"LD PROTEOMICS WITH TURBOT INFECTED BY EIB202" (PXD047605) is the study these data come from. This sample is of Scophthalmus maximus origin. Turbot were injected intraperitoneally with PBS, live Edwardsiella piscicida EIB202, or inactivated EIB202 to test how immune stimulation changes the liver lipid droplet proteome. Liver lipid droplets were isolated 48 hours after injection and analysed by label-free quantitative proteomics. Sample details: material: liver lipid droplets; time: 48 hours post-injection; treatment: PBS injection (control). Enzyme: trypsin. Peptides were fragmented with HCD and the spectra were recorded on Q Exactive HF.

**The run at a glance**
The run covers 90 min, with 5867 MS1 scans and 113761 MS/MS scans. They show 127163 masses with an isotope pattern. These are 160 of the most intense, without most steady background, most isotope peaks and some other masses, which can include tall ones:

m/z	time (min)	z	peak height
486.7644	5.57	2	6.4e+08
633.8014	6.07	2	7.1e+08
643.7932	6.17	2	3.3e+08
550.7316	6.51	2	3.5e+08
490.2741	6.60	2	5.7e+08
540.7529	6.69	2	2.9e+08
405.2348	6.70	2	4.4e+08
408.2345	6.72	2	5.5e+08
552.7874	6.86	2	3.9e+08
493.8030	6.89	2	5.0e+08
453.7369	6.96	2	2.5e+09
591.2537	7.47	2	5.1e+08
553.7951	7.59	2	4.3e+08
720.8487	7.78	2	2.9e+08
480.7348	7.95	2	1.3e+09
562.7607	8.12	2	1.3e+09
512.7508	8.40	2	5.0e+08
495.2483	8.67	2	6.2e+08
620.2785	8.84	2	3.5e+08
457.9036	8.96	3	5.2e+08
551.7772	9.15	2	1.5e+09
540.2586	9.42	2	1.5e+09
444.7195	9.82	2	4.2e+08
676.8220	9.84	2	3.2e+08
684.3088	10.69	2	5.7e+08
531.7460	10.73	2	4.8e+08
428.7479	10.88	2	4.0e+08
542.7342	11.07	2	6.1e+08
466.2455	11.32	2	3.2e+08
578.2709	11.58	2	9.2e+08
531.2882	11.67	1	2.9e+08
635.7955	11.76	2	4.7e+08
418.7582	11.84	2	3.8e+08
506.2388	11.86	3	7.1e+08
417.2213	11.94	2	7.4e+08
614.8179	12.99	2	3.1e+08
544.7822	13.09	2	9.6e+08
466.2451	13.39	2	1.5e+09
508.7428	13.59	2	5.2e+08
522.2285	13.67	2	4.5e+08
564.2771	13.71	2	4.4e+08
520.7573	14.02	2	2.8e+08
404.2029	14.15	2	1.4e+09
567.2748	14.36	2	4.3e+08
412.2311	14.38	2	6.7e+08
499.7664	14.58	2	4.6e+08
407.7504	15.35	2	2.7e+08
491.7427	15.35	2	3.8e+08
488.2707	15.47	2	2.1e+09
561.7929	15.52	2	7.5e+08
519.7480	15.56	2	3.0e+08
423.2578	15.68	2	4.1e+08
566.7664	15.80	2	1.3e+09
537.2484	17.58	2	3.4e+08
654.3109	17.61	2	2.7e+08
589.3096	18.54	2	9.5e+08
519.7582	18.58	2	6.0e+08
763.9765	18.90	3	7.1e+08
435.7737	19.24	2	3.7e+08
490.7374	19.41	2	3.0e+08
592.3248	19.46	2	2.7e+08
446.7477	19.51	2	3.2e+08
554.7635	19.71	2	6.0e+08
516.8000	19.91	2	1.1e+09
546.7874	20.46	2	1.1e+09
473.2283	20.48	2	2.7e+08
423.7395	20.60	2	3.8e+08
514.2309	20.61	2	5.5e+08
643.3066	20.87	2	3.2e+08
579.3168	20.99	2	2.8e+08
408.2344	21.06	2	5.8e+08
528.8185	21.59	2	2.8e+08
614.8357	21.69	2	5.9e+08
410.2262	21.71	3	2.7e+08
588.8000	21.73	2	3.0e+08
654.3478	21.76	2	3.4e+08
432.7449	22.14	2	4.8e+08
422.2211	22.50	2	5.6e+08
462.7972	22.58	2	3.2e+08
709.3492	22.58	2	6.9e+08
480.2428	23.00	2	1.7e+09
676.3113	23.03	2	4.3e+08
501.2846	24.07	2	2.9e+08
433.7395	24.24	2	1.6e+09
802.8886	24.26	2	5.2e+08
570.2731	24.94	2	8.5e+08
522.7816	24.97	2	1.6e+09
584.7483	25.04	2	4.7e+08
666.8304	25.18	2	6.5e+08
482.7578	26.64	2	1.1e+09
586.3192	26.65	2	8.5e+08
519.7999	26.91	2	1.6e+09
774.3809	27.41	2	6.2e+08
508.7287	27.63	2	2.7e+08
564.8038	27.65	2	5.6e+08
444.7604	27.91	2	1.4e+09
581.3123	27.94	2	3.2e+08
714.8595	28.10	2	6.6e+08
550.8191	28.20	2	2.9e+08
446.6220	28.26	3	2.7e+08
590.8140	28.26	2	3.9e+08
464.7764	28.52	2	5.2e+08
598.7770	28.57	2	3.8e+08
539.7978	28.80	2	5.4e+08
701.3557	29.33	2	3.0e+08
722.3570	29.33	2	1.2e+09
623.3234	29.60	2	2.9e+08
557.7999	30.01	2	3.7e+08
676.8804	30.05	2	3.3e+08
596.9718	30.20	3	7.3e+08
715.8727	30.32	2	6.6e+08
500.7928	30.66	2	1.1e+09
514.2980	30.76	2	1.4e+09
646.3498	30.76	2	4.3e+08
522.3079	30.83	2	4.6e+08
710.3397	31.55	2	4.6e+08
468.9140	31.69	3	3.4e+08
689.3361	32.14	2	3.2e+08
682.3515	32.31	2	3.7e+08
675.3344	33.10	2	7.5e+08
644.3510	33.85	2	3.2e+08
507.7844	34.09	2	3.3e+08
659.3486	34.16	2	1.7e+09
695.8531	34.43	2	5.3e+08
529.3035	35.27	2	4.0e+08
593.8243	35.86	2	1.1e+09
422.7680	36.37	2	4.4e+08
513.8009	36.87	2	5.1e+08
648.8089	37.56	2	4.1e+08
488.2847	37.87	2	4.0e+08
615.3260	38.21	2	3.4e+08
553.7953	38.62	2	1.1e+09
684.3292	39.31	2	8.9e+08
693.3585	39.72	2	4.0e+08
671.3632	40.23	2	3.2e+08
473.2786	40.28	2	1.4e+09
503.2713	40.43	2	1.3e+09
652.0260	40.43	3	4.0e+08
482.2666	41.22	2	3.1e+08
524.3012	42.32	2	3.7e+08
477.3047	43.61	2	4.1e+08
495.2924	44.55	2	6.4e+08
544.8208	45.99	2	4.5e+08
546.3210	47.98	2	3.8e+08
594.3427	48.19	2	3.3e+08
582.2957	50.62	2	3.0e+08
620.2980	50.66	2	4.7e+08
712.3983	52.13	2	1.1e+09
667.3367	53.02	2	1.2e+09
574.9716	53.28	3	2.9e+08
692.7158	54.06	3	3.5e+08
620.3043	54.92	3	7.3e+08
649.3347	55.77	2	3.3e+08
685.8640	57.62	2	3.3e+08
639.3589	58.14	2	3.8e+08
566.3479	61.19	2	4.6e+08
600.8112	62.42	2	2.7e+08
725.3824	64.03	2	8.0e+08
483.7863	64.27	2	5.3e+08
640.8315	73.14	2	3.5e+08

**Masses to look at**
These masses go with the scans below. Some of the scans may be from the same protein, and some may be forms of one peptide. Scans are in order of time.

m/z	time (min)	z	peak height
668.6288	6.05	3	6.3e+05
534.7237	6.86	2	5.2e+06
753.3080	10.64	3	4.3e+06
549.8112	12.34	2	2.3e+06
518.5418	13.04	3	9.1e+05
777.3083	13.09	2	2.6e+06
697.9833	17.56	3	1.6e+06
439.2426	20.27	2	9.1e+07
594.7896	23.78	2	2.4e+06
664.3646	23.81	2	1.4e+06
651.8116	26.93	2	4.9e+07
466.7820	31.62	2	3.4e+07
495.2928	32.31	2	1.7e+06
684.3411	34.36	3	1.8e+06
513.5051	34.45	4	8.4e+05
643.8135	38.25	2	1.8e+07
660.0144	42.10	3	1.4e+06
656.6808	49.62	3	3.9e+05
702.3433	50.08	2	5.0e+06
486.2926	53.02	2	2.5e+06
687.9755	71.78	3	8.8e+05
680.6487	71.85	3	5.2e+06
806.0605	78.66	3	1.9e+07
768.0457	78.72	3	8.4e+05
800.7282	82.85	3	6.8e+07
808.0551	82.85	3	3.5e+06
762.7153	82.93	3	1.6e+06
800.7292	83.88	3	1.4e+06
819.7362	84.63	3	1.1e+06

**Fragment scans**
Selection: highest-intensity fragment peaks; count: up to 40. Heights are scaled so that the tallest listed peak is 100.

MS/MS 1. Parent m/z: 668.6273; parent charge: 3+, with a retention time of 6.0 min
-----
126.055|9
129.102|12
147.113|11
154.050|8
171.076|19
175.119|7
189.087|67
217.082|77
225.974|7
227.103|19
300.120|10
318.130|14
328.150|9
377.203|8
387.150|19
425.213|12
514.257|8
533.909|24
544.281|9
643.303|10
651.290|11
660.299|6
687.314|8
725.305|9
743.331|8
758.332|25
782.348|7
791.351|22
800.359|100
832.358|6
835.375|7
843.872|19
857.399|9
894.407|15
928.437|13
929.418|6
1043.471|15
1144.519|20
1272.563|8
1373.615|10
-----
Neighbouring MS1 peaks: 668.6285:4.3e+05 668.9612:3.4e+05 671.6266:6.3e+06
Rank 1: SETSPETQTDAVDEHTEK [secure]
Fragment assignments: 147.11 (y1) | 377.20 (y3) | 514.26 (y4) | 643.30 (y5) | 758.33 (y6) | 857.40 (y7) | 928.44 (y8) | 1043.47 (y9) | 1144.52 (y10) | 1272.56 (y11) | 1373.62 (y12) | 687.31 (y12²⁺) | 800.36 (y14²⁺) | 843.87 (y15²⁺) | 894.41 (y16²⁺) | 217.08 (b2) | 318.13 (b3) | 129.10 (y1-H2O) | 743.33 (y13-NH3²⁺) | 791.35 (y14-H2O²⁺) | 835.38 (y15-NH3²⁺) | 300.12 (b3-H2O) | 387.15 (b4-H2O) | 189.09 (a2) | 227.10 (internal PE) | 328.15 (internal PET)

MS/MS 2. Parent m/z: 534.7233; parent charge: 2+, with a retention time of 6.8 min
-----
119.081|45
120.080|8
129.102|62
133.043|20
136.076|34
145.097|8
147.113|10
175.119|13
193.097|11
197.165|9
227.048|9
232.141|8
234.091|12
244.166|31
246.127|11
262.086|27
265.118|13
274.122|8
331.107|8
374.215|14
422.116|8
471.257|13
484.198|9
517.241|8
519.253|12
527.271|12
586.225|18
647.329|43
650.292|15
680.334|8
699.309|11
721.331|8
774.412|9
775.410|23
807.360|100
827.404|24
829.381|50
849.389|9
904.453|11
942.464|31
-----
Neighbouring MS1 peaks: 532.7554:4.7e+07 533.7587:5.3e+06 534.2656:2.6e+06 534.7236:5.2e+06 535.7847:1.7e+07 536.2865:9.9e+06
Rank 1: TC(cam)C(cam)LC(cam)AAGR [secure]
Fragment assignments: 175.12 (y1) | 232.14 (y2) | 374.22 (y4) | 647.33 (y6) | 807.36 (y7) | 484.20 (y8²⁺) | 262.09 (b2) | 422.12 (b3) | 234.09 (a2) | 133.04 (imm. C(cam))

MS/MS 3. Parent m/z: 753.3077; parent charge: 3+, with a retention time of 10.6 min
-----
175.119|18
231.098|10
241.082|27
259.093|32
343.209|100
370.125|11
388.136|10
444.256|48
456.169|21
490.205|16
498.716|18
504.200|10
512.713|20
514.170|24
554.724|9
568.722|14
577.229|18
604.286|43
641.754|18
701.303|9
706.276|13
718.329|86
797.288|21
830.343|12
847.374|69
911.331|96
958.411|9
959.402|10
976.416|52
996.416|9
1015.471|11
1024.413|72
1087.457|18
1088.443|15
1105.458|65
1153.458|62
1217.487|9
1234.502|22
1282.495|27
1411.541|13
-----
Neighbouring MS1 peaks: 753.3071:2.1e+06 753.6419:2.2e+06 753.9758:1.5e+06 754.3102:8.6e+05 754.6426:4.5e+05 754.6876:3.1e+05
Rank 1: SC(cam)EHPDANLEEEENC(cam)TPAR [secure]
Fragment assignments: 175.12 (y1) | 343.21 (y3) | 444.26 (y4) | 604.29 (y5) | 718.33 (y6) | 847.37 (y7) | 976.42 (y8) | 1105.46 (y9) | 1234.50 (y10) | 514.17 (b4) | 797.29 (b7) | 911.33 (b8) | 456.17 (b8²⁺) | 1024.41 (b9) | 512.71 (b9²⁺) | 1153.46 (b10) | 577.23 (b10²⁺) | 1282.50 (b11) | 641.75 (b11²⁺) | 1411.54 (b12) | 706.28 (b12²⁺) | 701.30 (y6-NH3) | 830.34 (y7-NH3) | 958.41 (y8-H2O) | 1087.46 (y9-H2O) | 504.20 (b9-NH3²⁺) | 568.72 (b10-NH3²⁺) | 996.42 (a9) | 231.10 (internal EE-CO) | 241.08 (internal EE-H2O) | 259.09 (internal EE) | 370.13 (internal EEE-H2O) | 388.14 (internal EEE)

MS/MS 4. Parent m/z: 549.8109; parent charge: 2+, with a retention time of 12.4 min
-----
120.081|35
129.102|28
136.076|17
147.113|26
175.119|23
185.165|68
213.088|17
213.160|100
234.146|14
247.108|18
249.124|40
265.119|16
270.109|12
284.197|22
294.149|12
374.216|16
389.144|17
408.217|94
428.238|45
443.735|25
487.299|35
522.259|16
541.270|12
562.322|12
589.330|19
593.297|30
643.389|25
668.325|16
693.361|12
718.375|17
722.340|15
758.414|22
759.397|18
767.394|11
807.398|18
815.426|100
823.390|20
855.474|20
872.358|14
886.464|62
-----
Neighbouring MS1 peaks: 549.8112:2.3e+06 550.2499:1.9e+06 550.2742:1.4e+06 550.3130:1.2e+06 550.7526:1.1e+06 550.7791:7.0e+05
Rank 1: VLAPEGTVANK [secure]
Fragment assignments: 147.11 (y1) | 589.33 (y6) | 718.38 (y7) | 815.43 (y8) | 408.22 (y8²⁺) | 886.46 (y9) | 443.74 (y9²⁺) | 213.16 (b2) | 284.20 (b3) | 129.10 (y1-H2O) | 185.17 (a2)

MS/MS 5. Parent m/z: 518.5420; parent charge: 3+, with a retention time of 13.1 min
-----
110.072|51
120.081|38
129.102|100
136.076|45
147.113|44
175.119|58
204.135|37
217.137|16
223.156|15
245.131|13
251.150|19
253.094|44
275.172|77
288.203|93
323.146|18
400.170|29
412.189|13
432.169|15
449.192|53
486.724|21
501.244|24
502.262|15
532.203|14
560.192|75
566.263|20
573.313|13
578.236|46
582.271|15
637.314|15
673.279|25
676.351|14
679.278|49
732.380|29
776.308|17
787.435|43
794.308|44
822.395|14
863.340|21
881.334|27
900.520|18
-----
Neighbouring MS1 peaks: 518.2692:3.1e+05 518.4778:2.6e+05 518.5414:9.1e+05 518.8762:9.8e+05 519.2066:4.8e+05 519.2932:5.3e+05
Rank 1: DHFC(cam)ISDTENC(cam)R [secure]
Fragment assignments: 175.12 (y1) | 449.19 (y3) | 578.24 (y4) | 679.28 (y5) | 794.31 (y6) | 881.33 (y7) | 253.09 (b2) | 560.19 (b4) | 673.28 (b5) | 432.17 (y3-NH3) | 776.31 (y6-H2O) | 863.34 (y7-H2O) | 110.07 (imm. H) | 120.08 (imm. F)

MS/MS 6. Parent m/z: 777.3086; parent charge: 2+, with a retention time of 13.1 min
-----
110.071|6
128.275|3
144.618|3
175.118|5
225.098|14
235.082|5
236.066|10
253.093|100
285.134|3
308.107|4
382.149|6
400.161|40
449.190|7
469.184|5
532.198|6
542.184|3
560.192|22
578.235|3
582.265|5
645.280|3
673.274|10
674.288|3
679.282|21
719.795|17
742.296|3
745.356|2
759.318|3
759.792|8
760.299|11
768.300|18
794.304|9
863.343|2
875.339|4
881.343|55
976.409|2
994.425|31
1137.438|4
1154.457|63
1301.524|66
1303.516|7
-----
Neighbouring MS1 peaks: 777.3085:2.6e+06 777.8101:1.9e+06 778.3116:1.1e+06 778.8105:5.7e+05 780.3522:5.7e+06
Same neutral mass as scan 5, at another charge and at about the same time. Recurring here: scan 5's b4, b5, y1, y3, y4, y5, y6 and y7.
Rank 1: DHFC(cam)ISDTENC(cam)R [secure]
Fragment assignments: 175.12 (y1) | 449.19 (y3) | 578.24 (y4) | 679.28 (y5) | 794.30 (y6) | 881.34 (y7) | 994.43 (y8) | 1154.46 (y9) | 1301.52 (y10) | 719.80 (y11²⁺) | 253.09 (b2) | 400.16 (b3) | 560.19 (b4) | 673.27 (b5) | 875.34 (b7) | 976.41 (y8-H2O) | 1137.44 (y9-NH3) | 235.08 (b2-H2O) | 382.15 (b3-H2O) | 542.18 (b4-H2O) | 742.30 (b6-H2O) | 225.10 (a2) | 532.20 (a4) | 645.28 (a5) | 768.30 (precursor-H2O²⁺) | 285.13 (internal HF) | 308.11 (internal FC(cam)) | 110.07 (imm. H)

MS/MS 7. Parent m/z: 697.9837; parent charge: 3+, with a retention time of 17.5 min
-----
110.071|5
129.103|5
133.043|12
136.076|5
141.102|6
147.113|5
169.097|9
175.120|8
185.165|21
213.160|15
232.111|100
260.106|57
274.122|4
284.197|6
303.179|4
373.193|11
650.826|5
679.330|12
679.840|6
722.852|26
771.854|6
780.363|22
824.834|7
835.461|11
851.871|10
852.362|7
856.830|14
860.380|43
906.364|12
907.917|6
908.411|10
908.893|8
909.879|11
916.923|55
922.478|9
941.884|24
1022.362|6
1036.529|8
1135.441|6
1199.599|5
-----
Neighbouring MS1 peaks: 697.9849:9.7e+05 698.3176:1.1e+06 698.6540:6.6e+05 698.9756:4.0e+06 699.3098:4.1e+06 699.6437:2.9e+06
Rank 1: C(cam)VLC(cam)DSGTYNSHPNALQR [secure]
Fragment assignments: 175.12 (y1) | 303.18 (y2) | 835.46 (y7) | 922.48 (y8) | 1036.53 (y9) | 1199.60 (y10) | 650.83 (y11²⁺) | 679.33 (y12²⁺) | 722.85 (y13²⁺) | 780.36 (y14²⁺) | 860.38 (y15²⁺) | 916.92 (y16²⁺) | 260.11 (b2) | 373.19 (b3) | 771.85 (y14-NH3²⁺) | 851.87 (y15-NH3²⁺) | 907.92 (y16-H2O²⁺) | 908.41 (y16-NH3²⁺) | 133.04 (a1) | 232.11 (a2) | 185.17 (internal VL-CO) | 213.16 (internal VL) | 274.12 (internal LC(cam)) | 110.07 (imm. H) | 136.08 (imm. Y)

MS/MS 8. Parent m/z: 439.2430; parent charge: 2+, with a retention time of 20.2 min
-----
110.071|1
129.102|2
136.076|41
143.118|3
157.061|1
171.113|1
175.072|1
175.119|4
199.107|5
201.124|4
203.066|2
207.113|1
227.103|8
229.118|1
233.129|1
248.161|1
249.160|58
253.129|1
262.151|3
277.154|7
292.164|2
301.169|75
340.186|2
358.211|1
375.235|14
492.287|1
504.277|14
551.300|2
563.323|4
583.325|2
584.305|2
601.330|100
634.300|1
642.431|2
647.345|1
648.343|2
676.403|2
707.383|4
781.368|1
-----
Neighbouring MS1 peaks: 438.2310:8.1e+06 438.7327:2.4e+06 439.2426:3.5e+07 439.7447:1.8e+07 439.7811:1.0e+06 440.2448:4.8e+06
Rank 1: YIPEISR [probable]
Fragment assignments: 175.12 (y1) | 262.15 (y2) | 375.24 (y3) | 504.28 (y4) | 601.33 (y5) | 301.17 (y5²⁺) | 277.15 (b2) | 358.21 (y3-NH3) | 583.33 (y5-H2O) | 584.31 (y5-NH3) | 292.16 (y5-H2O²⁺) | 249.16 (a2) | 199.11 (internal PE-CO) | 201.12 (internal IS) | 227.10 (internal PE) | 340.19 (internal IPE) | 136.08 (imm. Y)

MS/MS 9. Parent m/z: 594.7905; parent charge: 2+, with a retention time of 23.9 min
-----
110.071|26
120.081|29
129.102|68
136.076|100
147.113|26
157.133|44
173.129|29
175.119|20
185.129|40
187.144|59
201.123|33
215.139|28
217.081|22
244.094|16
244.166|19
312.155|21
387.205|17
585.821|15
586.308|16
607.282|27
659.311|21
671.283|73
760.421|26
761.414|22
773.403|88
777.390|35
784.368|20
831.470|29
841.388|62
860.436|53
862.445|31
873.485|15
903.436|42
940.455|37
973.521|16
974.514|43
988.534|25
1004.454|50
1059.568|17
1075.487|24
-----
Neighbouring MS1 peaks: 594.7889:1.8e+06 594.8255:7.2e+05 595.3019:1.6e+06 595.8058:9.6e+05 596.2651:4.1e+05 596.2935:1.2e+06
Rank 1: IAYGIGEM(ox)YR [secure]
Fragment assignments: 175.12 (y1) | 671.28 (y5) | 784.37 (y6) | 841.39 (y7) | 1004.45 (y8) | 1075.49 (y9) | 185.13 (b2) | 607.28 (y5-CH4SO) | 777.39 (y7-CH4SO) | 940.46 (y8-CH4SO) | 387.21 (b4-H2O) | 157.13 (a2) | 136.08 (imm. Y)

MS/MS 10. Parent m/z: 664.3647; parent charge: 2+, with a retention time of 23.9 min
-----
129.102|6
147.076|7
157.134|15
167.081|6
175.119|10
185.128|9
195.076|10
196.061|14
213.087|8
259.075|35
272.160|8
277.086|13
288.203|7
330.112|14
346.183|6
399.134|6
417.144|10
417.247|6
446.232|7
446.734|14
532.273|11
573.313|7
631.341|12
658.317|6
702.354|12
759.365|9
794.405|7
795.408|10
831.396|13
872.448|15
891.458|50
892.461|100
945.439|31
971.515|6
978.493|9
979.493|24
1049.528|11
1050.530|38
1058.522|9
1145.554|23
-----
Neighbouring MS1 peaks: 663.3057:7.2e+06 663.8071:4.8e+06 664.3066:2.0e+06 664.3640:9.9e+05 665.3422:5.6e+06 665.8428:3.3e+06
Rank 1: ITAAVITPEQER [probable]
Fragment assignments: 175.12 (y1) | 658.32 (y5) | 759.37 (y6) | 872.45 (y7) | 971.52 (y8)
Probable co-eluting peptide: EM(ox)ASPYVDELR (2+, m/z 663.31): 277.09 (b2) | 288.20 (y2) | 417.25 (y3) | 532.27 (y4) | 631.34 (y5) | 794.41 (y6) | 891.46 (y7) | 978.49 (y8) | 1049.53 (y9)

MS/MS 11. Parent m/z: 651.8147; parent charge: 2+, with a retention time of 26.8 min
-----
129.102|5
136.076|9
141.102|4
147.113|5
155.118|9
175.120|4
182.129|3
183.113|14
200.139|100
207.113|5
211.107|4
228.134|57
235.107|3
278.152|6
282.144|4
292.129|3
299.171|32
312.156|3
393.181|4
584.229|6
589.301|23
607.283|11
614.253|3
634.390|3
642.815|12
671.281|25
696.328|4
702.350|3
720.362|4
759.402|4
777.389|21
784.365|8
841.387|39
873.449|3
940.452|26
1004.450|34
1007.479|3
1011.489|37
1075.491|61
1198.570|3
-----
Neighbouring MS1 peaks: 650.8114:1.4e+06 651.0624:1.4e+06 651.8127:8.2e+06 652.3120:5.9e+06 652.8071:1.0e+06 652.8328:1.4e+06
Relative to scan 9, the neutral mass is about 114.05 Da heavier. The peaks in common include scan 9's y1, y5, y6, y7, y8 and y9. Moved by the same mass: scan 9's b2 to 299.17 (b3 here).
Rank 1: NIAYGIGEM(ox)YR [secure]
Fragment assignments: 175.12 (y1) | 671.28 (y5) | 784.37 (y6) | 841.39 (y7) | 1004.45 (y8) | 1075.49 (y9) | 228.13 (b2) | 299.17 (b3) | 607.28 (y5-CH4SO) | 720.36 (y6-CH4SO) | 777.39 (y7-CH4SO) | 940.45 (y8-CH4SO) | 1011.49 (y9-CH4SO) | 211.11 (b2-NH3) | 282.14 (b3-NH3) | 200.14 (a2) | 207.11 (internal AY-CO) | 235.11 (internal AY) | 292.13 (internal AYG) | 136.08 (imm. Y)
Probable co-eluting peptide: QVSDNGLPVDMK (2+, m/z 651.82): 147.11 (y1) | 278.15 (y2) | 393.18 (y3) | 589.30 (y5) | 759.40 (y7) | 873.45 (y8)

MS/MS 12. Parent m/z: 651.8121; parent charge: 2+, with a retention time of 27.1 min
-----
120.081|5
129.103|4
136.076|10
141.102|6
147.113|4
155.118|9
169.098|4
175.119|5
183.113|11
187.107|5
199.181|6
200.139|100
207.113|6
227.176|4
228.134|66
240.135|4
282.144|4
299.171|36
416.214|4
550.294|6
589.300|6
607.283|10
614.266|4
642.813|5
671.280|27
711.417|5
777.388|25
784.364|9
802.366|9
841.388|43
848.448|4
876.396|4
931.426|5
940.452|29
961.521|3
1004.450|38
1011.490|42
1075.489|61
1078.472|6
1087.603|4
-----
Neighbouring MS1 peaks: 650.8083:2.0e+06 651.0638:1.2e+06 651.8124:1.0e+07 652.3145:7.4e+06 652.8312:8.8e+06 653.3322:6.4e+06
The same precursor as scan 11 and at about the same time. The peaks in common include that scan's b2, b3, y1, y5, y6, y7, y8 and y9.
Rank 1: NIAYGIGEM(ox)YR [secure]
Fragment assignments: 175.12 (y1) | 614.27 (y4) | 671.28 (y5) | 784.36 (y6) | 841.39 (y7) | 1004.45 (y8) | 1075.49 (y9) | 228.13 (b2) | 299.17 (b3) | 607.28 (y5-CH4SO) | 777.39 (y7-CH4SO) | 940.45 (y8-CH4SO) | 1011.49 (y9-CH4SO) | 282.14 (b3-NH3) | 200.14 (a2) | 136.08 (imm. Y)

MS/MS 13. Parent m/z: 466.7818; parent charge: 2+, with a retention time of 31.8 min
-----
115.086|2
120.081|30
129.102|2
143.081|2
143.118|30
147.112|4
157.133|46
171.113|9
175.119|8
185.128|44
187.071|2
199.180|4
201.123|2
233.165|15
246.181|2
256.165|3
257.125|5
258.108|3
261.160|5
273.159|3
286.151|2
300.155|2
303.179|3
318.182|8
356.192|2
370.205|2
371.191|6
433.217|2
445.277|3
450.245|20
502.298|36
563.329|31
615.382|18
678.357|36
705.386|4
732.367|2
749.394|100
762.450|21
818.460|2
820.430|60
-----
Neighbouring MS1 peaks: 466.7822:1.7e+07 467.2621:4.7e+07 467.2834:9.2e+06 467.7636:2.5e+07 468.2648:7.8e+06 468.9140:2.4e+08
Rank 1: GIFIGAQVK [secure]
Fragment assignments: 147.11 (y1) | 246.18 (y2) | 445.28 (y4) | 502.30 (y5) | 615.38 (y6) | 762.45 (y7) | 171.11 (b2) | 318.18 (b3) | 129.10 (y1-H2O) | 143.12 (a2) | 257.13 (internal GAQ) | 356.19 (internal GAQV) | 120.08 (imm. F)
Probable co-eluting peptide: LAADIFQR (2+, m/z 467.26): 175.12 (y1) | 185.13 (b2) | 256.17 (b3) | 303.18 (y2) | 371.19 (b4) | 450.25 (y3) | 563.33 (y4) | 678.36 (y5) | 749.39 (y6) | 820.43 (y7)

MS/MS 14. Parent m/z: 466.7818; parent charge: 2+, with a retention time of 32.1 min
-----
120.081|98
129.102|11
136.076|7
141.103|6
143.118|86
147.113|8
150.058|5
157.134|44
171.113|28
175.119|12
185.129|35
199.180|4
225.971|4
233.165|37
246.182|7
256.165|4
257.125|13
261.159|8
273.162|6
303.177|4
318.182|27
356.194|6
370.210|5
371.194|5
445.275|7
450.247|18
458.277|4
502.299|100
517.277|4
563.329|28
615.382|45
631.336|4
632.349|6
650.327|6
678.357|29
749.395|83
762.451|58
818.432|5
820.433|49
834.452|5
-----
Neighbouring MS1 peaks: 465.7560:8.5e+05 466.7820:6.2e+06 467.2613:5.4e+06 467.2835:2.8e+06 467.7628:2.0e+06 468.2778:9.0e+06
Same precursor as scan 13 and at about the same time. The peaks in common include scan 13's b2, b3, y1, y2, y4, y5, y6 and y7.
Rank 1: GIFIGAQVK [secure]
Fragment assignments: 147.11 (y1) | 246.18 (y2) | 445.28 (y4) | 502.30 (y5) | 615.38 (y6) | 762.45 (y7) | 171.11 (b2) | 318.18 (b3) | 129.10 (y1-H2O) | 143.12 (a2) | 233.17 (internal IF-CO) | 257.13 (internal GAQ) | 261.16 (internal IF) | 356.19 (internal GAQV) | 370.21 (internal IGAQ) | 120.08 (imm. F)
Probable co-eluting peptide: LAADIFQR (2+, m/z 467.26): 175.12 (y1) | 185.13 (b2) | 256.17 (b3) | 303.18 (y2) | 371.19 (b4) | 450.25 (y3) | 563.33 (y4) | 678.36 (y5) | 749.40 (y6) | 820.43 (y7)

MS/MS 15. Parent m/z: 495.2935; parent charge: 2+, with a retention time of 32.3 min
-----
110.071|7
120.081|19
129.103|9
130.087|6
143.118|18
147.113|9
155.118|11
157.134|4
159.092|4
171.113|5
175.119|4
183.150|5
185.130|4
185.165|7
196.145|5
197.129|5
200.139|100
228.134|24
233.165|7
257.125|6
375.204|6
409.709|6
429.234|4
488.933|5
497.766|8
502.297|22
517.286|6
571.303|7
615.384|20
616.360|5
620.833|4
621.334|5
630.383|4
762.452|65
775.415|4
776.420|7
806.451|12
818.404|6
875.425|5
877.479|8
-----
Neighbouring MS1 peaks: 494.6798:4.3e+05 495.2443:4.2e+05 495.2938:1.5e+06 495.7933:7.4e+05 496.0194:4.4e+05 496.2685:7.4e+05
Compared with scan 13, the neutral mass is about 57.02 Da heavier. Recurring here: that scan's y1, y5, y6 and y7. Moved by the same mass: that scan's b2 to 228.13, b3 to 375.20.
Rank 1: (cam)-GIFIGAQVK [favoured]
Fragment assignments: 147.11 (y1) | 502.30 (y5) | 615.38 (y6) | 762.45 (y7) | 228.13 (b2) | 375.20 (b3) | 129.10 (y1-H2O) | 130.09 (y1-NH3) | 200.14 (a2) | 143.12 (internal IG-CO) | 171.11 (internal IG) | 257.13 (internal GAQ) | 120.08 (imm. F)

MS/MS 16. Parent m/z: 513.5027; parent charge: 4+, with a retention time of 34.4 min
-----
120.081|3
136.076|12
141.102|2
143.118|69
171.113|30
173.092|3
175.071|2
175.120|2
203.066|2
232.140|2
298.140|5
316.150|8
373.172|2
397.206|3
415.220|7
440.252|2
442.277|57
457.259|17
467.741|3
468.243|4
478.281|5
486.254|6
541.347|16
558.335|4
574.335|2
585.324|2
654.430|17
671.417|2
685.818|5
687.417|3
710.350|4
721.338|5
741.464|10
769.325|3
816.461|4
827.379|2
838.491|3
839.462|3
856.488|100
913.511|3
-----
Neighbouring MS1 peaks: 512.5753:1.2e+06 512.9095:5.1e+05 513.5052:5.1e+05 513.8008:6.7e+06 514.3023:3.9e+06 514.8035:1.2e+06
Rank 1: YPDAHQLFVGNVPHDVDK [uncertain]
Fragment assignments: 710.35 (y6) | 298.14 (y5-H2O²⁺) | 120.08 (imm. F) | 136.08 (imm. Y)
Probable co-eluting peptide: AVDSLVPIGR (2+, m/z 513.80): 171.11 (b2) | 175.12 (y1) | 232.14 (y2) | 373.17 (b4) | 442.28 (y4) | 486.25 (b5) | 541.35 (y5) | 585.32 (b6) | 654.43 (y6) | 741.46 (y7) | 856.49 (y8)

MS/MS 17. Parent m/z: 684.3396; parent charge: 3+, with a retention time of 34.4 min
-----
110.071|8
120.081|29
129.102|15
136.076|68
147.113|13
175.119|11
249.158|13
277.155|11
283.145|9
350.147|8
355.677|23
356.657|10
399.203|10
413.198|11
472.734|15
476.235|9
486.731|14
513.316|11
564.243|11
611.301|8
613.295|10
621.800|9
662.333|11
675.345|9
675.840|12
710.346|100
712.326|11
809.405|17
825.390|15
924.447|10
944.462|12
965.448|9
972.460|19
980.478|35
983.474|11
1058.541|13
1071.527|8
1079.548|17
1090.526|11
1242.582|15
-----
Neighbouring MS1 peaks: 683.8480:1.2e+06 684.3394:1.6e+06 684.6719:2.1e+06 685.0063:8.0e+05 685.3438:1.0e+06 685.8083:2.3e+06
Rank 1: YPDAHQLFVGNVPHDVDK [secure]
Fragment assignments: 147.11 (y1) | 476.24 (y4) | 613.30 (y5) | 710.35 (y6) | 355.68 (y6²⁺) | 980.48 (y9) | 1079.55 (y10) | 944.46 (y17²⁺) | 356.66 (b6²⁺) | 825.39 (b7) | 413.20 (b7²⁺) | 972.46 (b8) | 486.73 (b8²⁺) | 1071.53 (b9) | 1242.58 (b11) | 621.80 (b11²⁺) | 129.10 (y1-H2O) | 662.33 (b12-H2O²⁺) | 350.15 (internal PHD) | 564.24 (internal PHDVD) | 110.07 (imm. H) | 120.08 (imm. F) | 136.08 (imm. Y)

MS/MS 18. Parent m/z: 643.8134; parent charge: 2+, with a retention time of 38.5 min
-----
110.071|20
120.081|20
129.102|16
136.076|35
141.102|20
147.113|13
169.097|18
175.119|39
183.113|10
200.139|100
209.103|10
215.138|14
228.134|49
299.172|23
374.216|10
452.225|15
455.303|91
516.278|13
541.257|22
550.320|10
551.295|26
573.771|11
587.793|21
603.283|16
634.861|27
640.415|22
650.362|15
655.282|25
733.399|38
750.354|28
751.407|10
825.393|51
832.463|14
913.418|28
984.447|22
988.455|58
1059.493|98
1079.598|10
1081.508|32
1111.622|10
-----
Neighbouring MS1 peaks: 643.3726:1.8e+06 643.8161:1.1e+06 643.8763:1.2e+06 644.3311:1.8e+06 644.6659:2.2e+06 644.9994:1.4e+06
Compared with scan 12, the neutral mass is about 16.00 Da lighter. The peaks in common include scan 12's b2, b3 and y1. Moved by the same mass: that scan's y5 to 655.28, y7 to 825.39, y8 to 988.46, y9 to 1059.49.
Rank 1: NIAYGIGEMYR [secure]
Fragment assignments: 175.12 (y1) | 655.28 (y5) | 825.39 (y7) | 988.46 (y8) | 1059.49 (y9) | 228.13 (b2) | 299.17 (b3) | 750.35 (y6-H2O) | 200.14 (a2) | 136.08 (imm. Y)

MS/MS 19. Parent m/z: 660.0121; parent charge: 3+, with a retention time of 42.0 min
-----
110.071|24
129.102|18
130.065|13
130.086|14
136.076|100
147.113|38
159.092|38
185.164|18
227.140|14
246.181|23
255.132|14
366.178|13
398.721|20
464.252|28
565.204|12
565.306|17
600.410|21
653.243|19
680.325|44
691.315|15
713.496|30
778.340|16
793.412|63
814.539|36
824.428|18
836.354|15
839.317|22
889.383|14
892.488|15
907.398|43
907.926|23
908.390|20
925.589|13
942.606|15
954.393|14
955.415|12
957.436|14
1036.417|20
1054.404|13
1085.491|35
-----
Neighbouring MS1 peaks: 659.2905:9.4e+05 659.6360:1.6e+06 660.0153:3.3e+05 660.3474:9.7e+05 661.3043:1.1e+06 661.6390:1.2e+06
Rank 1: LDHPNNSEEQTLQLLVK [secure]
Fragment assignments: 147.11 (y1) | 246.18 (y2) | 600.41 (y5) | 713.50 (y6) | 814.54 (y7) | 942.61 (y8) | 366.18 (b3) | 691.32 (b6) | 778.34 (b7) | 907.40 (b8) | 1036.42 (b9) | 129.10 (y1-H2O) | 130.09 (y1-NH3) | 925.59 (y8-NH3) | 889.38 (b8-H2O) | 110.07 (imm. H)
Probable co-eluting peptide: LVDHVYDDQVIDSMTVK (3+, m/z 659.66): 680.33 (y6) | 793.41 (y7) | 957.44 (b8) | 1085.49 (b9)

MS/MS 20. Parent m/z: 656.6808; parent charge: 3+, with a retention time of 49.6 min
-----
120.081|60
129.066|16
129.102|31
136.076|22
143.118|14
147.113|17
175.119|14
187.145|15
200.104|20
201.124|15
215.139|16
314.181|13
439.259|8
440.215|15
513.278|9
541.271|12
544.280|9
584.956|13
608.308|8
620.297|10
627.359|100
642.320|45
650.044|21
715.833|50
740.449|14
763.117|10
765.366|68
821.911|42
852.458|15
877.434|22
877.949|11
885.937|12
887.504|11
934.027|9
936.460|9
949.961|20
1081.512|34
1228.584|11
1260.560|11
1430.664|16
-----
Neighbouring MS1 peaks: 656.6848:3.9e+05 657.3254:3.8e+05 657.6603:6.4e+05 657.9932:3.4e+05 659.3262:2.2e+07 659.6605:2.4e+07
Rank 1: RQEVEPLNDFLPNQIR [probable]
Fragment assignments: 175.12 (y1) | 627.36 (y5) | 314.18 (y5²⁺) | 740.45 (y6) | 887.50 (y7) | 513.28 (b4) | 642.32 (b5) | 852.46 (b7) | 1081.51 (b9) | 541.27 (b9²⁺) | 1228.58 (b10) | 440.22 (internal PLND) | 120.08 (imm. F)

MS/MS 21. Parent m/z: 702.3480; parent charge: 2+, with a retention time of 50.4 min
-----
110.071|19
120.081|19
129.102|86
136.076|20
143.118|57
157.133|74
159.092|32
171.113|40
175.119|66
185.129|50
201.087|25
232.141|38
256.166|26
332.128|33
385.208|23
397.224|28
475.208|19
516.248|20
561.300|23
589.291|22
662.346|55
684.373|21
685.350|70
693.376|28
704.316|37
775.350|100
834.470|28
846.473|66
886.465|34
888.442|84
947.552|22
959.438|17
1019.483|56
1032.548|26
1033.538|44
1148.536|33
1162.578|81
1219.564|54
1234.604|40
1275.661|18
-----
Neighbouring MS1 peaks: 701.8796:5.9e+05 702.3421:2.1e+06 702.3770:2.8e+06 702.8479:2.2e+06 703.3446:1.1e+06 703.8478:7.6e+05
Rank 1: AIAEMIADEVEGR [secure]
Fragment assignments: 175.12 (y1) | 232.14 (y2) | 589.29 (y5) | 704.32 (y6) | 888.44 (y8) | 1019.48 (y9) | 1148.54 (y10) | 1219.56 (y11) | 185.13 (b2) | 256.17 (b3) | 385.21 (b4) | 516.25 (b5) | 157.13 (a2) | 201.09 (internal AE) | 332.13 (internal AEM)

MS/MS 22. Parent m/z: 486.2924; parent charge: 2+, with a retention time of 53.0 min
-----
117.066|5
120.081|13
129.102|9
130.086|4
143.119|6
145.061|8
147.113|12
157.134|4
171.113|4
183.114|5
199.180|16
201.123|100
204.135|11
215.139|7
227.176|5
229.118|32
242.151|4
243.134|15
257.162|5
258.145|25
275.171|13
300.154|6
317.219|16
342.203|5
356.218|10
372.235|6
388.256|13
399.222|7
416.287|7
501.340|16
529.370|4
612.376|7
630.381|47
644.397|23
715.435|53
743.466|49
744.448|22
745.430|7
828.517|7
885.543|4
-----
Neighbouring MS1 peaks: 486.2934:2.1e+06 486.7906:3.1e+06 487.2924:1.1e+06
Rank 1: DLIEILQK [secure]
Fragment assignments: 147.11 (y1) | 275.17 (y2) | 388.26 (y3) | 501.34 (y4) | 630.38 (y5) | 743.47 (y6) | 372.24 (y6²⁺) | 229.12 (b2) | 342.20 (b3) | 129.10 (y1-H2O) | 130.09 (y1-NH3) | 257.16 (y2-H2O) | 258.15 (y2-NH3) | 612.38 (y5-H2O) | 201.12 (a2) | 199.18 (internal LI-CO) | 215.14 (internal IE-CO) | 227.18 (internal LI) | 242.15 (internal LQ) | 243.13 (internal IE) | 356.22 (internal LIE)

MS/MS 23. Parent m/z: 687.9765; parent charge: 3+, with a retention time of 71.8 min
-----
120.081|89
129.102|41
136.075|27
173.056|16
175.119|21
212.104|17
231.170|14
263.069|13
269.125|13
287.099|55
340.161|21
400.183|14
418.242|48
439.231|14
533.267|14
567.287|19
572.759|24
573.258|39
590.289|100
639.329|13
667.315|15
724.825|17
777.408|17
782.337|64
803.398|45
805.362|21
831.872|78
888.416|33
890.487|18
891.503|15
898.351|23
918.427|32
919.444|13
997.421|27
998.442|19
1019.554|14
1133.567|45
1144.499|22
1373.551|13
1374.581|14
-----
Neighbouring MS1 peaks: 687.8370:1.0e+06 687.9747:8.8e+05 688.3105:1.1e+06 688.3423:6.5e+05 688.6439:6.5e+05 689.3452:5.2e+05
Rank 1: DGNLVDDFVFDGGVGDVGSR plus a sodium ion in place of a proton (+21.982 Da), site not determined [probable]
Fragment assignments: 175.12 (y1) | 418.24 (y4) | 533.27 (y5) | 590.29 (y6) | 803.40 (y9) | 918.43 (y10) | 724.83 (y14²⁺) | 782.34 (y15²⁺) | 831.87 (y16²⁺) | 888.42 (y17²⁺) | 173.06 (b2) | 287.10 (b3) | 400.18 (b4) | 898.35 (b8) | 997.42 (b9) | 1144.50 (b10) | 1373.55 (b13) | 573.26 (y6-NH3) | 120.08 (imm. F)

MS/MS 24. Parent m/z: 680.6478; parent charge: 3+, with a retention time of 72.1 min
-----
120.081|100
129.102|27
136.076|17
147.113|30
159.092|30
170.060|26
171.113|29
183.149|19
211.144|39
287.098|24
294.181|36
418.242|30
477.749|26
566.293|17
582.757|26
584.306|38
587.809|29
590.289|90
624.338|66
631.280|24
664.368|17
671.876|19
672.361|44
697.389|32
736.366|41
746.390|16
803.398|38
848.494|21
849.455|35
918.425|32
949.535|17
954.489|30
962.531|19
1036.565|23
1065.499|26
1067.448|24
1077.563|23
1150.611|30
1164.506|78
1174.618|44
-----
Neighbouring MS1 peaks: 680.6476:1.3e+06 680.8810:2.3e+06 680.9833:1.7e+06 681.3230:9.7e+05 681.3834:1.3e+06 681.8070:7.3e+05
Compared with scan 23, the neutral mass is about 21.99 Da lighter. Shared peaks include that scan's b3, y4, y6, y9 and y10.
Rank 1: DGNLVDDFVFDGGVGDVGSR [probable]
Fragment assignments: 418.24 (y4) | 590.29 (y6) | 746.39 (y8) | 803.40 (y9) | 918.43 (y10) | 1065.50 (y11) | 287.10 (b3) | 120.08 (imm. F)
Probable co-eluting peptide: WPDLLTEMVTR (2+, m/z 680.85): 736.37 (y6) | 849.46 (y7) | 962.53 (y8) | 1077.56 (y9) | 1174.62 (y10)

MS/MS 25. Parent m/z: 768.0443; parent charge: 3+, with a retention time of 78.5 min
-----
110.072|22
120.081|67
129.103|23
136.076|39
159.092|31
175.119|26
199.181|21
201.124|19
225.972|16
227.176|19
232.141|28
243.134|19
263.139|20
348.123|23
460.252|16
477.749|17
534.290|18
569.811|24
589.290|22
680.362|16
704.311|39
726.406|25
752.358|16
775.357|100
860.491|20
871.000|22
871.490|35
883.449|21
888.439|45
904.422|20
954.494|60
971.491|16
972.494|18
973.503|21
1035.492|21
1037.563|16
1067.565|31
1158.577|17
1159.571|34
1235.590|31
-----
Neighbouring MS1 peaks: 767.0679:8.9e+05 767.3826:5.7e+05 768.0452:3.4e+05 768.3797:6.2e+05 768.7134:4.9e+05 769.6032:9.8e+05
Relative to scan 21, the neutral mass is about 898.43 Da heavier. Recurring here: that scan's y1, y2, y5, y6 and y8.
Rank 1: APSPAATSSLAIAEM(ox)IADEVEGR [secure]
Fragment assignments: 175.12 (y1) | 232.14 (y2) | 460.25 (y4) | 589.29 (y5) | 704.31 (y6) | 775.36 (y7) | 888.44 (y8) | 1035.49 (y9) | 883.45 (b10) | 954.49 (b11) | 1067.57 (b12) | 752.36 (b9-H2O) | 348.12 (internal AEM(ox))

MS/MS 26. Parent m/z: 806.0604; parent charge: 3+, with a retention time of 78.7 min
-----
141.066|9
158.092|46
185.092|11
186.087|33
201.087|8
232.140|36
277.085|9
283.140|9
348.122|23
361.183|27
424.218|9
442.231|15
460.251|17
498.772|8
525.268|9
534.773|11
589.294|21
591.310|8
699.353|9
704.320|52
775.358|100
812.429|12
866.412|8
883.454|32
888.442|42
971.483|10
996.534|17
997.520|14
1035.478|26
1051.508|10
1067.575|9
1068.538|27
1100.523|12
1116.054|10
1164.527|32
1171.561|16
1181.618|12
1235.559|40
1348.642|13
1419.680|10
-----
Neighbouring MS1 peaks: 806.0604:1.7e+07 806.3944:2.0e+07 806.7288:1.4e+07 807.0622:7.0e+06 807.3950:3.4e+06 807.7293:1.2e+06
Compared with scan 25, this peptide measures about 114.05 Da heavier. Recurring here: scan 25's y2, y4, y5, y6, y7, y8 and y9. Moved by the same mass: that scan's b11 to 1068.54 (b12 here), b12 to 1181.62 (b13 here).
Rank 1: NAPSPAATSSLAIAEM(ox)IADEVEGR [secure]
Fragment assignments: 232.14 (y2) | 361.18 (y3) | 460.25 (y4) | 589.29 (y5) | 704.32 (y6) | 775.36 (y7) | 888.44 (y8) | 1035.48 (y9) | 1164.53 (y10) | 1235.56 (y11) | 1348.64 (y12) | 1419.68 (y13) | 1116.05 (y22²⁺) | 186.09 (b2) | 283.14 (b3) | 1068.54 (b12) | 1181.62 (b13) | 971.48 (y9-CH4SO) | 1100.52 (y10-CH4SO) | 1171.56 (y11-CH4SO) | 1051.51 (b12-NH3) | 158.09 (a2) | 185.09 (internal PS) | 201.09 (internal AE) | 277.09 (internal EM(ox)) | 348.12 (internal AEM(ox)) | 424.22 (internal PSPAA) | 525.27 (internal PSPAAT)

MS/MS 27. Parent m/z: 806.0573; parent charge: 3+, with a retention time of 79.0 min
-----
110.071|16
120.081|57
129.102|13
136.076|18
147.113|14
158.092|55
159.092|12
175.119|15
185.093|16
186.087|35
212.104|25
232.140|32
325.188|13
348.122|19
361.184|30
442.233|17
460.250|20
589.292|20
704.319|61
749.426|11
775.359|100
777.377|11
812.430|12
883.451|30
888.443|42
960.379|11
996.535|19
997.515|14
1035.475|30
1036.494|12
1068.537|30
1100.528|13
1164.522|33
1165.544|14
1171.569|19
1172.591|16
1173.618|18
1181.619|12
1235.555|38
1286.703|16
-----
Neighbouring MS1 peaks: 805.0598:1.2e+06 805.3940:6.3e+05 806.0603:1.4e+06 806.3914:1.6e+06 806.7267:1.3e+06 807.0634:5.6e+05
Same precursor as scan 26 and at about the same time. Recurring here: that scan's y4, y5, y6, y7, y8, y9, y10 and y11.
Rank 1: NAPSPAATSSLAIAEM(ox)IADEVEGR [secure]
Fragment assignments: 175.12 (y1) | 232.14 (y2) | 361.18 (y3) | 460.25 (y4) | 589.29 (y5) | 704.32 (y6) | 775.36 (y7) | 888.44 (y8) | 1035.48 (y9) | 1164.52 (y10) | 1235.56 (y11) | 186.09 (b2) | 1068.54 (b12) | 1181.62 (b13) | 442.23 (y4-H2O) | 1100.53 (y10-CH4SO) | 158.09 (a2) | 185.09 (internal PS) | 348.12 (internal AEM(ox))

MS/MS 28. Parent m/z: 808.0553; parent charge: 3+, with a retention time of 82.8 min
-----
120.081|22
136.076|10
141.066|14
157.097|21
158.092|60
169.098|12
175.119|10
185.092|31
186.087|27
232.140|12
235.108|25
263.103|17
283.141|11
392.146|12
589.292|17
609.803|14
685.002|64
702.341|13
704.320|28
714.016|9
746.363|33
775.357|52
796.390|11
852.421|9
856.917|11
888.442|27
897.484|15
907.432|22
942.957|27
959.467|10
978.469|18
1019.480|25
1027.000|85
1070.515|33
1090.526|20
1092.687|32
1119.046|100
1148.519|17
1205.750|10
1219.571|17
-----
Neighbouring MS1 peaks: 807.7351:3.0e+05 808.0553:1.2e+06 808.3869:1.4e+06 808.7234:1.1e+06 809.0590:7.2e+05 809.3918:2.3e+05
Rank 1: not identified

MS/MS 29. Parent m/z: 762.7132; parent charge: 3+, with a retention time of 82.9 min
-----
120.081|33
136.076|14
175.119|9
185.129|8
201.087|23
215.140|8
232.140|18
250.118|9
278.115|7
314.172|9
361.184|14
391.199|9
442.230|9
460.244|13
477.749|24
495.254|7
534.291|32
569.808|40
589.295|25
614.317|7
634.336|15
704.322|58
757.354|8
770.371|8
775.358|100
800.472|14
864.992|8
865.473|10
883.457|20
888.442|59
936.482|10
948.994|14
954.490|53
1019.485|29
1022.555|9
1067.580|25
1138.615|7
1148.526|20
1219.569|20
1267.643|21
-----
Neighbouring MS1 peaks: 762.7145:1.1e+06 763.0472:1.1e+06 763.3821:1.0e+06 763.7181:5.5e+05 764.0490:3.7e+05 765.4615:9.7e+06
Relative to scan 25, the neutral mass is about 15.99 Da lighter. Shared peaks include that scan's b11, b12, y1, y2, y5, y6, y7 and y8. Moved by the same mass: that scan's y9 to 1019.49.
Rank 1: APSPAATSSLAIAEMIADEVEGR [secure]
Fragment assignments: 175.12 (y1) | 232.14 (y2) | 361.18 (y3) | 589.30 (y5) | 704.32 (y6) | 775.36 (y7) | 888.44 (y8) | 1019.49 (y9) | 1148.53 (y10) | 1219.57 (y11) | 495.25 (b6) | 770.37 (b9) | 883.46 (b10) | 954.49 (b11) | 1067.58 (b12) | 1138.62 (b13) | 1267.64 (b14) | 757.35 (y7-H2O) | 936.48 (b11-H2O) | 185.13 (internal LA) | 201.09 (internal AE) | 314.17 (internal IAE)

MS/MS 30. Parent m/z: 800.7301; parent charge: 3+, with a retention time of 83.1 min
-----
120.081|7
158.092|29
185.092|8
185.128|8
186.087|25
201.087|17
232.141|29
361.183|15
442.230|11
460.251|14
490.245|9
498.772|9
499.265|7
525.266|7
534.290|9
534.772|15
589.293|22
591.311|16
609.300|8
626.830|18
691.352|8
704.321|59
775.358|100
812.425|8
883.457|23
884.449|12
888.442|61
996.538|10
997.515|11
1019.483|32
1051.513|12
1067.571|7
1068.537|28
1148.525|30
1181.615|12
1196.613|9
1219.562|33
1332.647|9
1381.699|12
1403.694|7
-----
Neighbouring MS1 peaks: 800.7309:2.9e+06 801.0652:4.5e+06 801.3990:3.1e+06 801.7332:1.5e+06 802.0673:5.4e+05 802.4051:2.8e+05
Compared with scan 27, the neutral mass is about 15.98 Da lighter. The peaks in common include that scan's b13, y2, y3, y4, y5, y6, y7 and y8. Moved by the same mass: scan 27's y9 to 1019.48, y10 to 1148.53, y11 to 1219.56.
Rank 1: NAPSPAATSSLAIAEMIADEVEGR [secure]
Fragment assignments: 232.14 (y2) | 361.18 (y3) | 460.25 (y4) | 589.29 (y5) | 704.32 (y6) | 775.36 (y7) | 888.44 (y8) | 1019.48 (y9) | 1148.53 (y10) | 1219.56 (y11) | 1332.65 (y12) | 1403.69 (y13) | 186.09 (b2) | 609.30 (b7) | 1068.54 (b12) | 1181.62 (b13) | 1381.70 (b15) | 1051.51 (b12-NH3) | 158.09 (a2) | 185.09 (internal PS) | 185.13 (internal LA) | 201.09 (internal AE) | 525.27 (internal PSPAAT)

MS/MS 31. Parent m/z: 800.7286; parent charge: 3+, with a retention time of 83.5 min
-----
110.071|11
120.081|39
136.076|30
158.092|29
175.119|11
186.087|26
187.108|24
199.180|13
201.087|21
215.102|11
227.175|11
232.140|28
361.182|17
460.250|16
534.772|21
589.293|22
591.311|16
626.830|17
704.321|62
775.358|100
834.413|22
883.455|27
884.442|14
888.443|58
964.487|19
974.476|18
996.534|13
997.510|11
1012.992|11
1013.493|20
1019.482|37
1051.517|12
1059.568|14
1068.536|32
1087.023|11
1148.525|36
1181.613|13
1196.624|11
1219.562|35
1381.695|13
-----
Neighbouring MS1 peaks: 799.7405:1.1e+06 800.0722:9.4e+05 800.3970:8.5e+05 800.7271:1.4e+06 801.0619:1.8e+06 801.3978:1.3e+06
The same precursor as scan 30 and at about the same time. The peaks in common include that scan's y4, y5, y6, y7, y8, y9, y10 and y11.
Rank 1: NAPSPAATSSLAIAEMIADEVEGR [secure]
Fragment assignments: 175.12 (y1) | 232.14 (y2) | 361.18 (y3) | 460.25 (y4) | 589.29 (y5) | 704.32 (y6) | 775.36 (y7) | 888.44 (y8) | 1019.48 (y9) | 1148.53 (y10) | 1219.56 (y11) | 186.09 (b2) | 1068.54 (b12) | 1181.61 (b13) | 1381.70 (b15) | 158.09 (a2) | 201.09 (internal AE)

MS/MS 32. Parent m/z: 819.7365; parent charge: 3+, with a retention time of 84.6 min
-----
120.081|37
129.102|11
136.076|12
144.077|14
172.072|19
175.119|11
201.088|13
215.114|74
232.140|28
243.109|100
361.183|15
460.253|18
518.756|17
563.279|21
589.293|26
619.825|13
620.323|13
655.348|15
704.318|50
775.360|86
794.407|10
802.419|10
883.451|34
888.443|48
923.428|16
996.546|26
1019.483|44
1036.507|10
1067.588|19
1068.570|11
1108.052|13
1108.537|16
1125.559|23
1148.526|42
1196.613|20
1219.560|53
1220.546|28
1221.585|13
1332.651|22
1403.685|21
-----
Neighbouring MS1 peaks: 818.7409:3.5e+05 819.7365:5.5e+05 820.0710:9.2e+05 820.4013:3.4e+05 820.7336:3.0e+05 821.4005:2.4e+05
Against scan 30, the neutral mass is about 57.02 Da heavier. Shared peaks include that scan's y6, y7, y8, y9, y10, y11, y12 and y13. Moved by the same mass: scan 30's b2 to 243.11, b12 to 1125.56.
Rank 1: (cam)-NAPSPAATSSLAIAEMIADEVEGR [favoured]
Fragment assignments: 175.12 (y1) | 232.14 (y2) | 361.18 (y3) | 460.25 (y4) | 589.29 (y5) | 704.32 (y6) | 775.36 (y7) | 888.44 (y8) | 1019.48 (y9) | 1148.53 (y10) | 1219.56 (y11) | 1332.65 (y12) | 1403.69 (y13) | 1108.05 (y22²⁺) | 172.07 (b1) | 243.11 (b2) | 1125.56 (b12) | 923.43 (b10-H2O) | 1036.51 (b11-H2O) | 1108.54 (b12-NH3) | 144.08 (a1) | 215.11 (a2) | 201.09 (internal AE)

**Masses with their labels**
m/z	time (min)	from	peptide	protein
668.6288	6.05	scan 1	SETSPETQTDAVDEHTEK	g3bp1
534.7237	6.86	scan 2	TC(cam)C(cam)LC(cam)AAGR	Putative tumor necrosis factor receptor superfamily member 6 (A0A2U9CCG4)
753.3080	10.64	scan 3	SC(cam)EHPDANLEEEENC(cam)TPAR	Putative tumor necrosis factor receptor superfamily member 6 (A0A2U9CCG4)
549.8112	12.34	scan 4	VLAPEGTVANK	g3bp1
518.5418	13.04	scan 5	DHFC(cam)ISDTENC(cam)R	Putative tumor necrosis factor receptor superfamily member 6 (A0A2U9CCG4)
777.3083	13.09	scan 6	DHFC(cam)ISDTENC(cam)R	Putative tumor necrosis factor receptor superfamily member 6 (A0A2U9CCG4)
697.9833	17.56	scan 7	C(cam)VLC(cam)DSGTYNSHPNALQR	Putative tumor necrosis factor receptor superfamily member 6 (A0A2U9CCG4)
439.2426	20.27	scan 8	YIPEISR	L-2-hydroxyglutarate dehydrogenase, mitochondrial (A0A2U9CIR9)
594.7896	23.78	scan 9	IAYGIGEM(ox)YR	L-2-hydroxyglutarate dehydrogenase, mitochondrial (A0A2U9CIR9)
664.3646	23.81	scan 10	ITAAVITPEQER	non-specific serine/threonine protein kinase (A0A2U9BQP6)
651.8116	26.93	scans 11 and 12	NIAYGIGEM(ox)YR	L-2-hydroxyglutarate dehydrogenase, mitochondrial (A0A2U9CIR9)
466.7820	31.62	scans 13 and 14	GIFIGAQVK	L-2-hydroxyglutarate dehydrogenase, mitochondrial (A0A2U9CIR9)
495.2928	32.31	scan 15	(cam)-GIFIGAQVK (uncertain)	L-2-hydroxyglutarate dehydrogenase, mitochondrial (A0A2U9CIR9), if the peptide is right
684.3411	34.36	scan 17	YPDAHQLFVGNVPHDVDK	g3bp1
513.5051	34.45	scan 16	YPDAHQLFVGNVPHDVDK (uncertain)	g3bp1, if the peptide is right
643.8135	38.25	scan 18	NIAYGIGEMYR	L-2-hydroxyglutarate dehydrogenase, mitochondrial (A0A2U9CIR9)
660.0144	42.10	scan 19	LDHPNNSEEQTLQLLVK	Putative tumor necrosis factor receptor superfamily member 6 (A0A2U9CCG4)
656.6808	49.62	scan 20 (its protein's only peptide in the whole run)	RQEVEPLNDFLPNQIR	receptor protein-tyrosine kinase (A0A2U9B7C1) (rests on one peptide)
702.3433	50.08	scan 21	AIAEMIADEVEGR	L-2-hydroxyglutarate dehydrogenase, mitochondrial (A0A2U9CIR9)
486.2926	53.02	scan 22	DLIEILQK	Putative tumor necrosis factor receptor superfamily member 6 (A0A2U9CCG4)
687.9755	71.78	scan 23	DGNLVDDFVFDGGVGDVGSR with a sodium ion in place of a proton (+21.982 Da) (unlocalised)	L-2-hydroxyglutarate dehydrogenase, mitochondrial (A0A2U9CIR9)
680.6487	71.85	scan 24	DGNLVDDFVFDGGVGDVGSR	L-2-hydroxyglutarate dehydrogenase, mitochondrial (A0A2U9CIR9)
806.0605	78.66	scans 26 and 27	NAPSPAATSSLAIAEM(ox)IADEVEGR	L-2-hydroxyglutarate dehydrogenase, mitochondrial (A0A2U9CIR9)
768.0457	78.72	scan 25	APSPAATSSLAIAEM(ox)IADEVEGR	L-2-hydroxyglutarate dehydrogenase, mitochondrial (A0A2U9CIR9)
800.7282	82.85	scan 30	NAPSPAATSSLAIAEMIADEVEGR	L-2-hydroxyglutarate dehydrogenase, mitochondrial (A0A2U9CIR9)
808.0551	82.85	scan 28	unknown	-
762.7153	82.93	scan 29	APSPAATSSLAIAEMIADEVEGR	L-2-hydroxyglutarate dehydrogenase, mitochondrial (A0A2U9CIR9)
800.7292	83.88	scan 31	NAPSPAATSSLAIAEMIADEVEGR	L-2-hydroxyglutarate dehydrogenase, mitochondrial (A0A2U9CIR9)
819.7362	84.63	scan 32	(cam)-NAPSPAATSSLAIAEMIADEVEGR (uncertain)	L-2-hydroxyglutarate dehydrogenase, mitochondrial (A0A2U9CIR9), if the peptide is right

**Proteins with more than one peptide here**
- Scans 1, 4 and 17: 3 peptides of GTPase activating protein (SH3 domain) binding protein 1 (g3bp1, A0A8D3A148). These scans cover residues 132-142, 232-249 and 369-386 of its 527 residues. Scan 16 may belong here too.
- Scans 2, 3, 5, 6, 7, 19 and 22: 6 peptides of Putative tumor necrosis factor receptor superfamily member 6 (SMAX5B_017989, A0A2U9CCG4). These scans cover residues 65-73, 88-105, 111-129, 138-149, 274-290 and 302-309 of its 335 residues.
- Scans 8, 9, 11, 12, 13, 14, 18, 21, 23, 24, 25, 26, 27, 29, 30 and 31: 8 peptides of L-2-hydroxyglutarate dehydrogenase, mitochondrial (SMAX5B_008959, A0A2U9CIR9). These scans cover residues 452-471, 476-482, 500-519 and 525-548 of its 551 residues. Scans 15 and 32 may belong here too.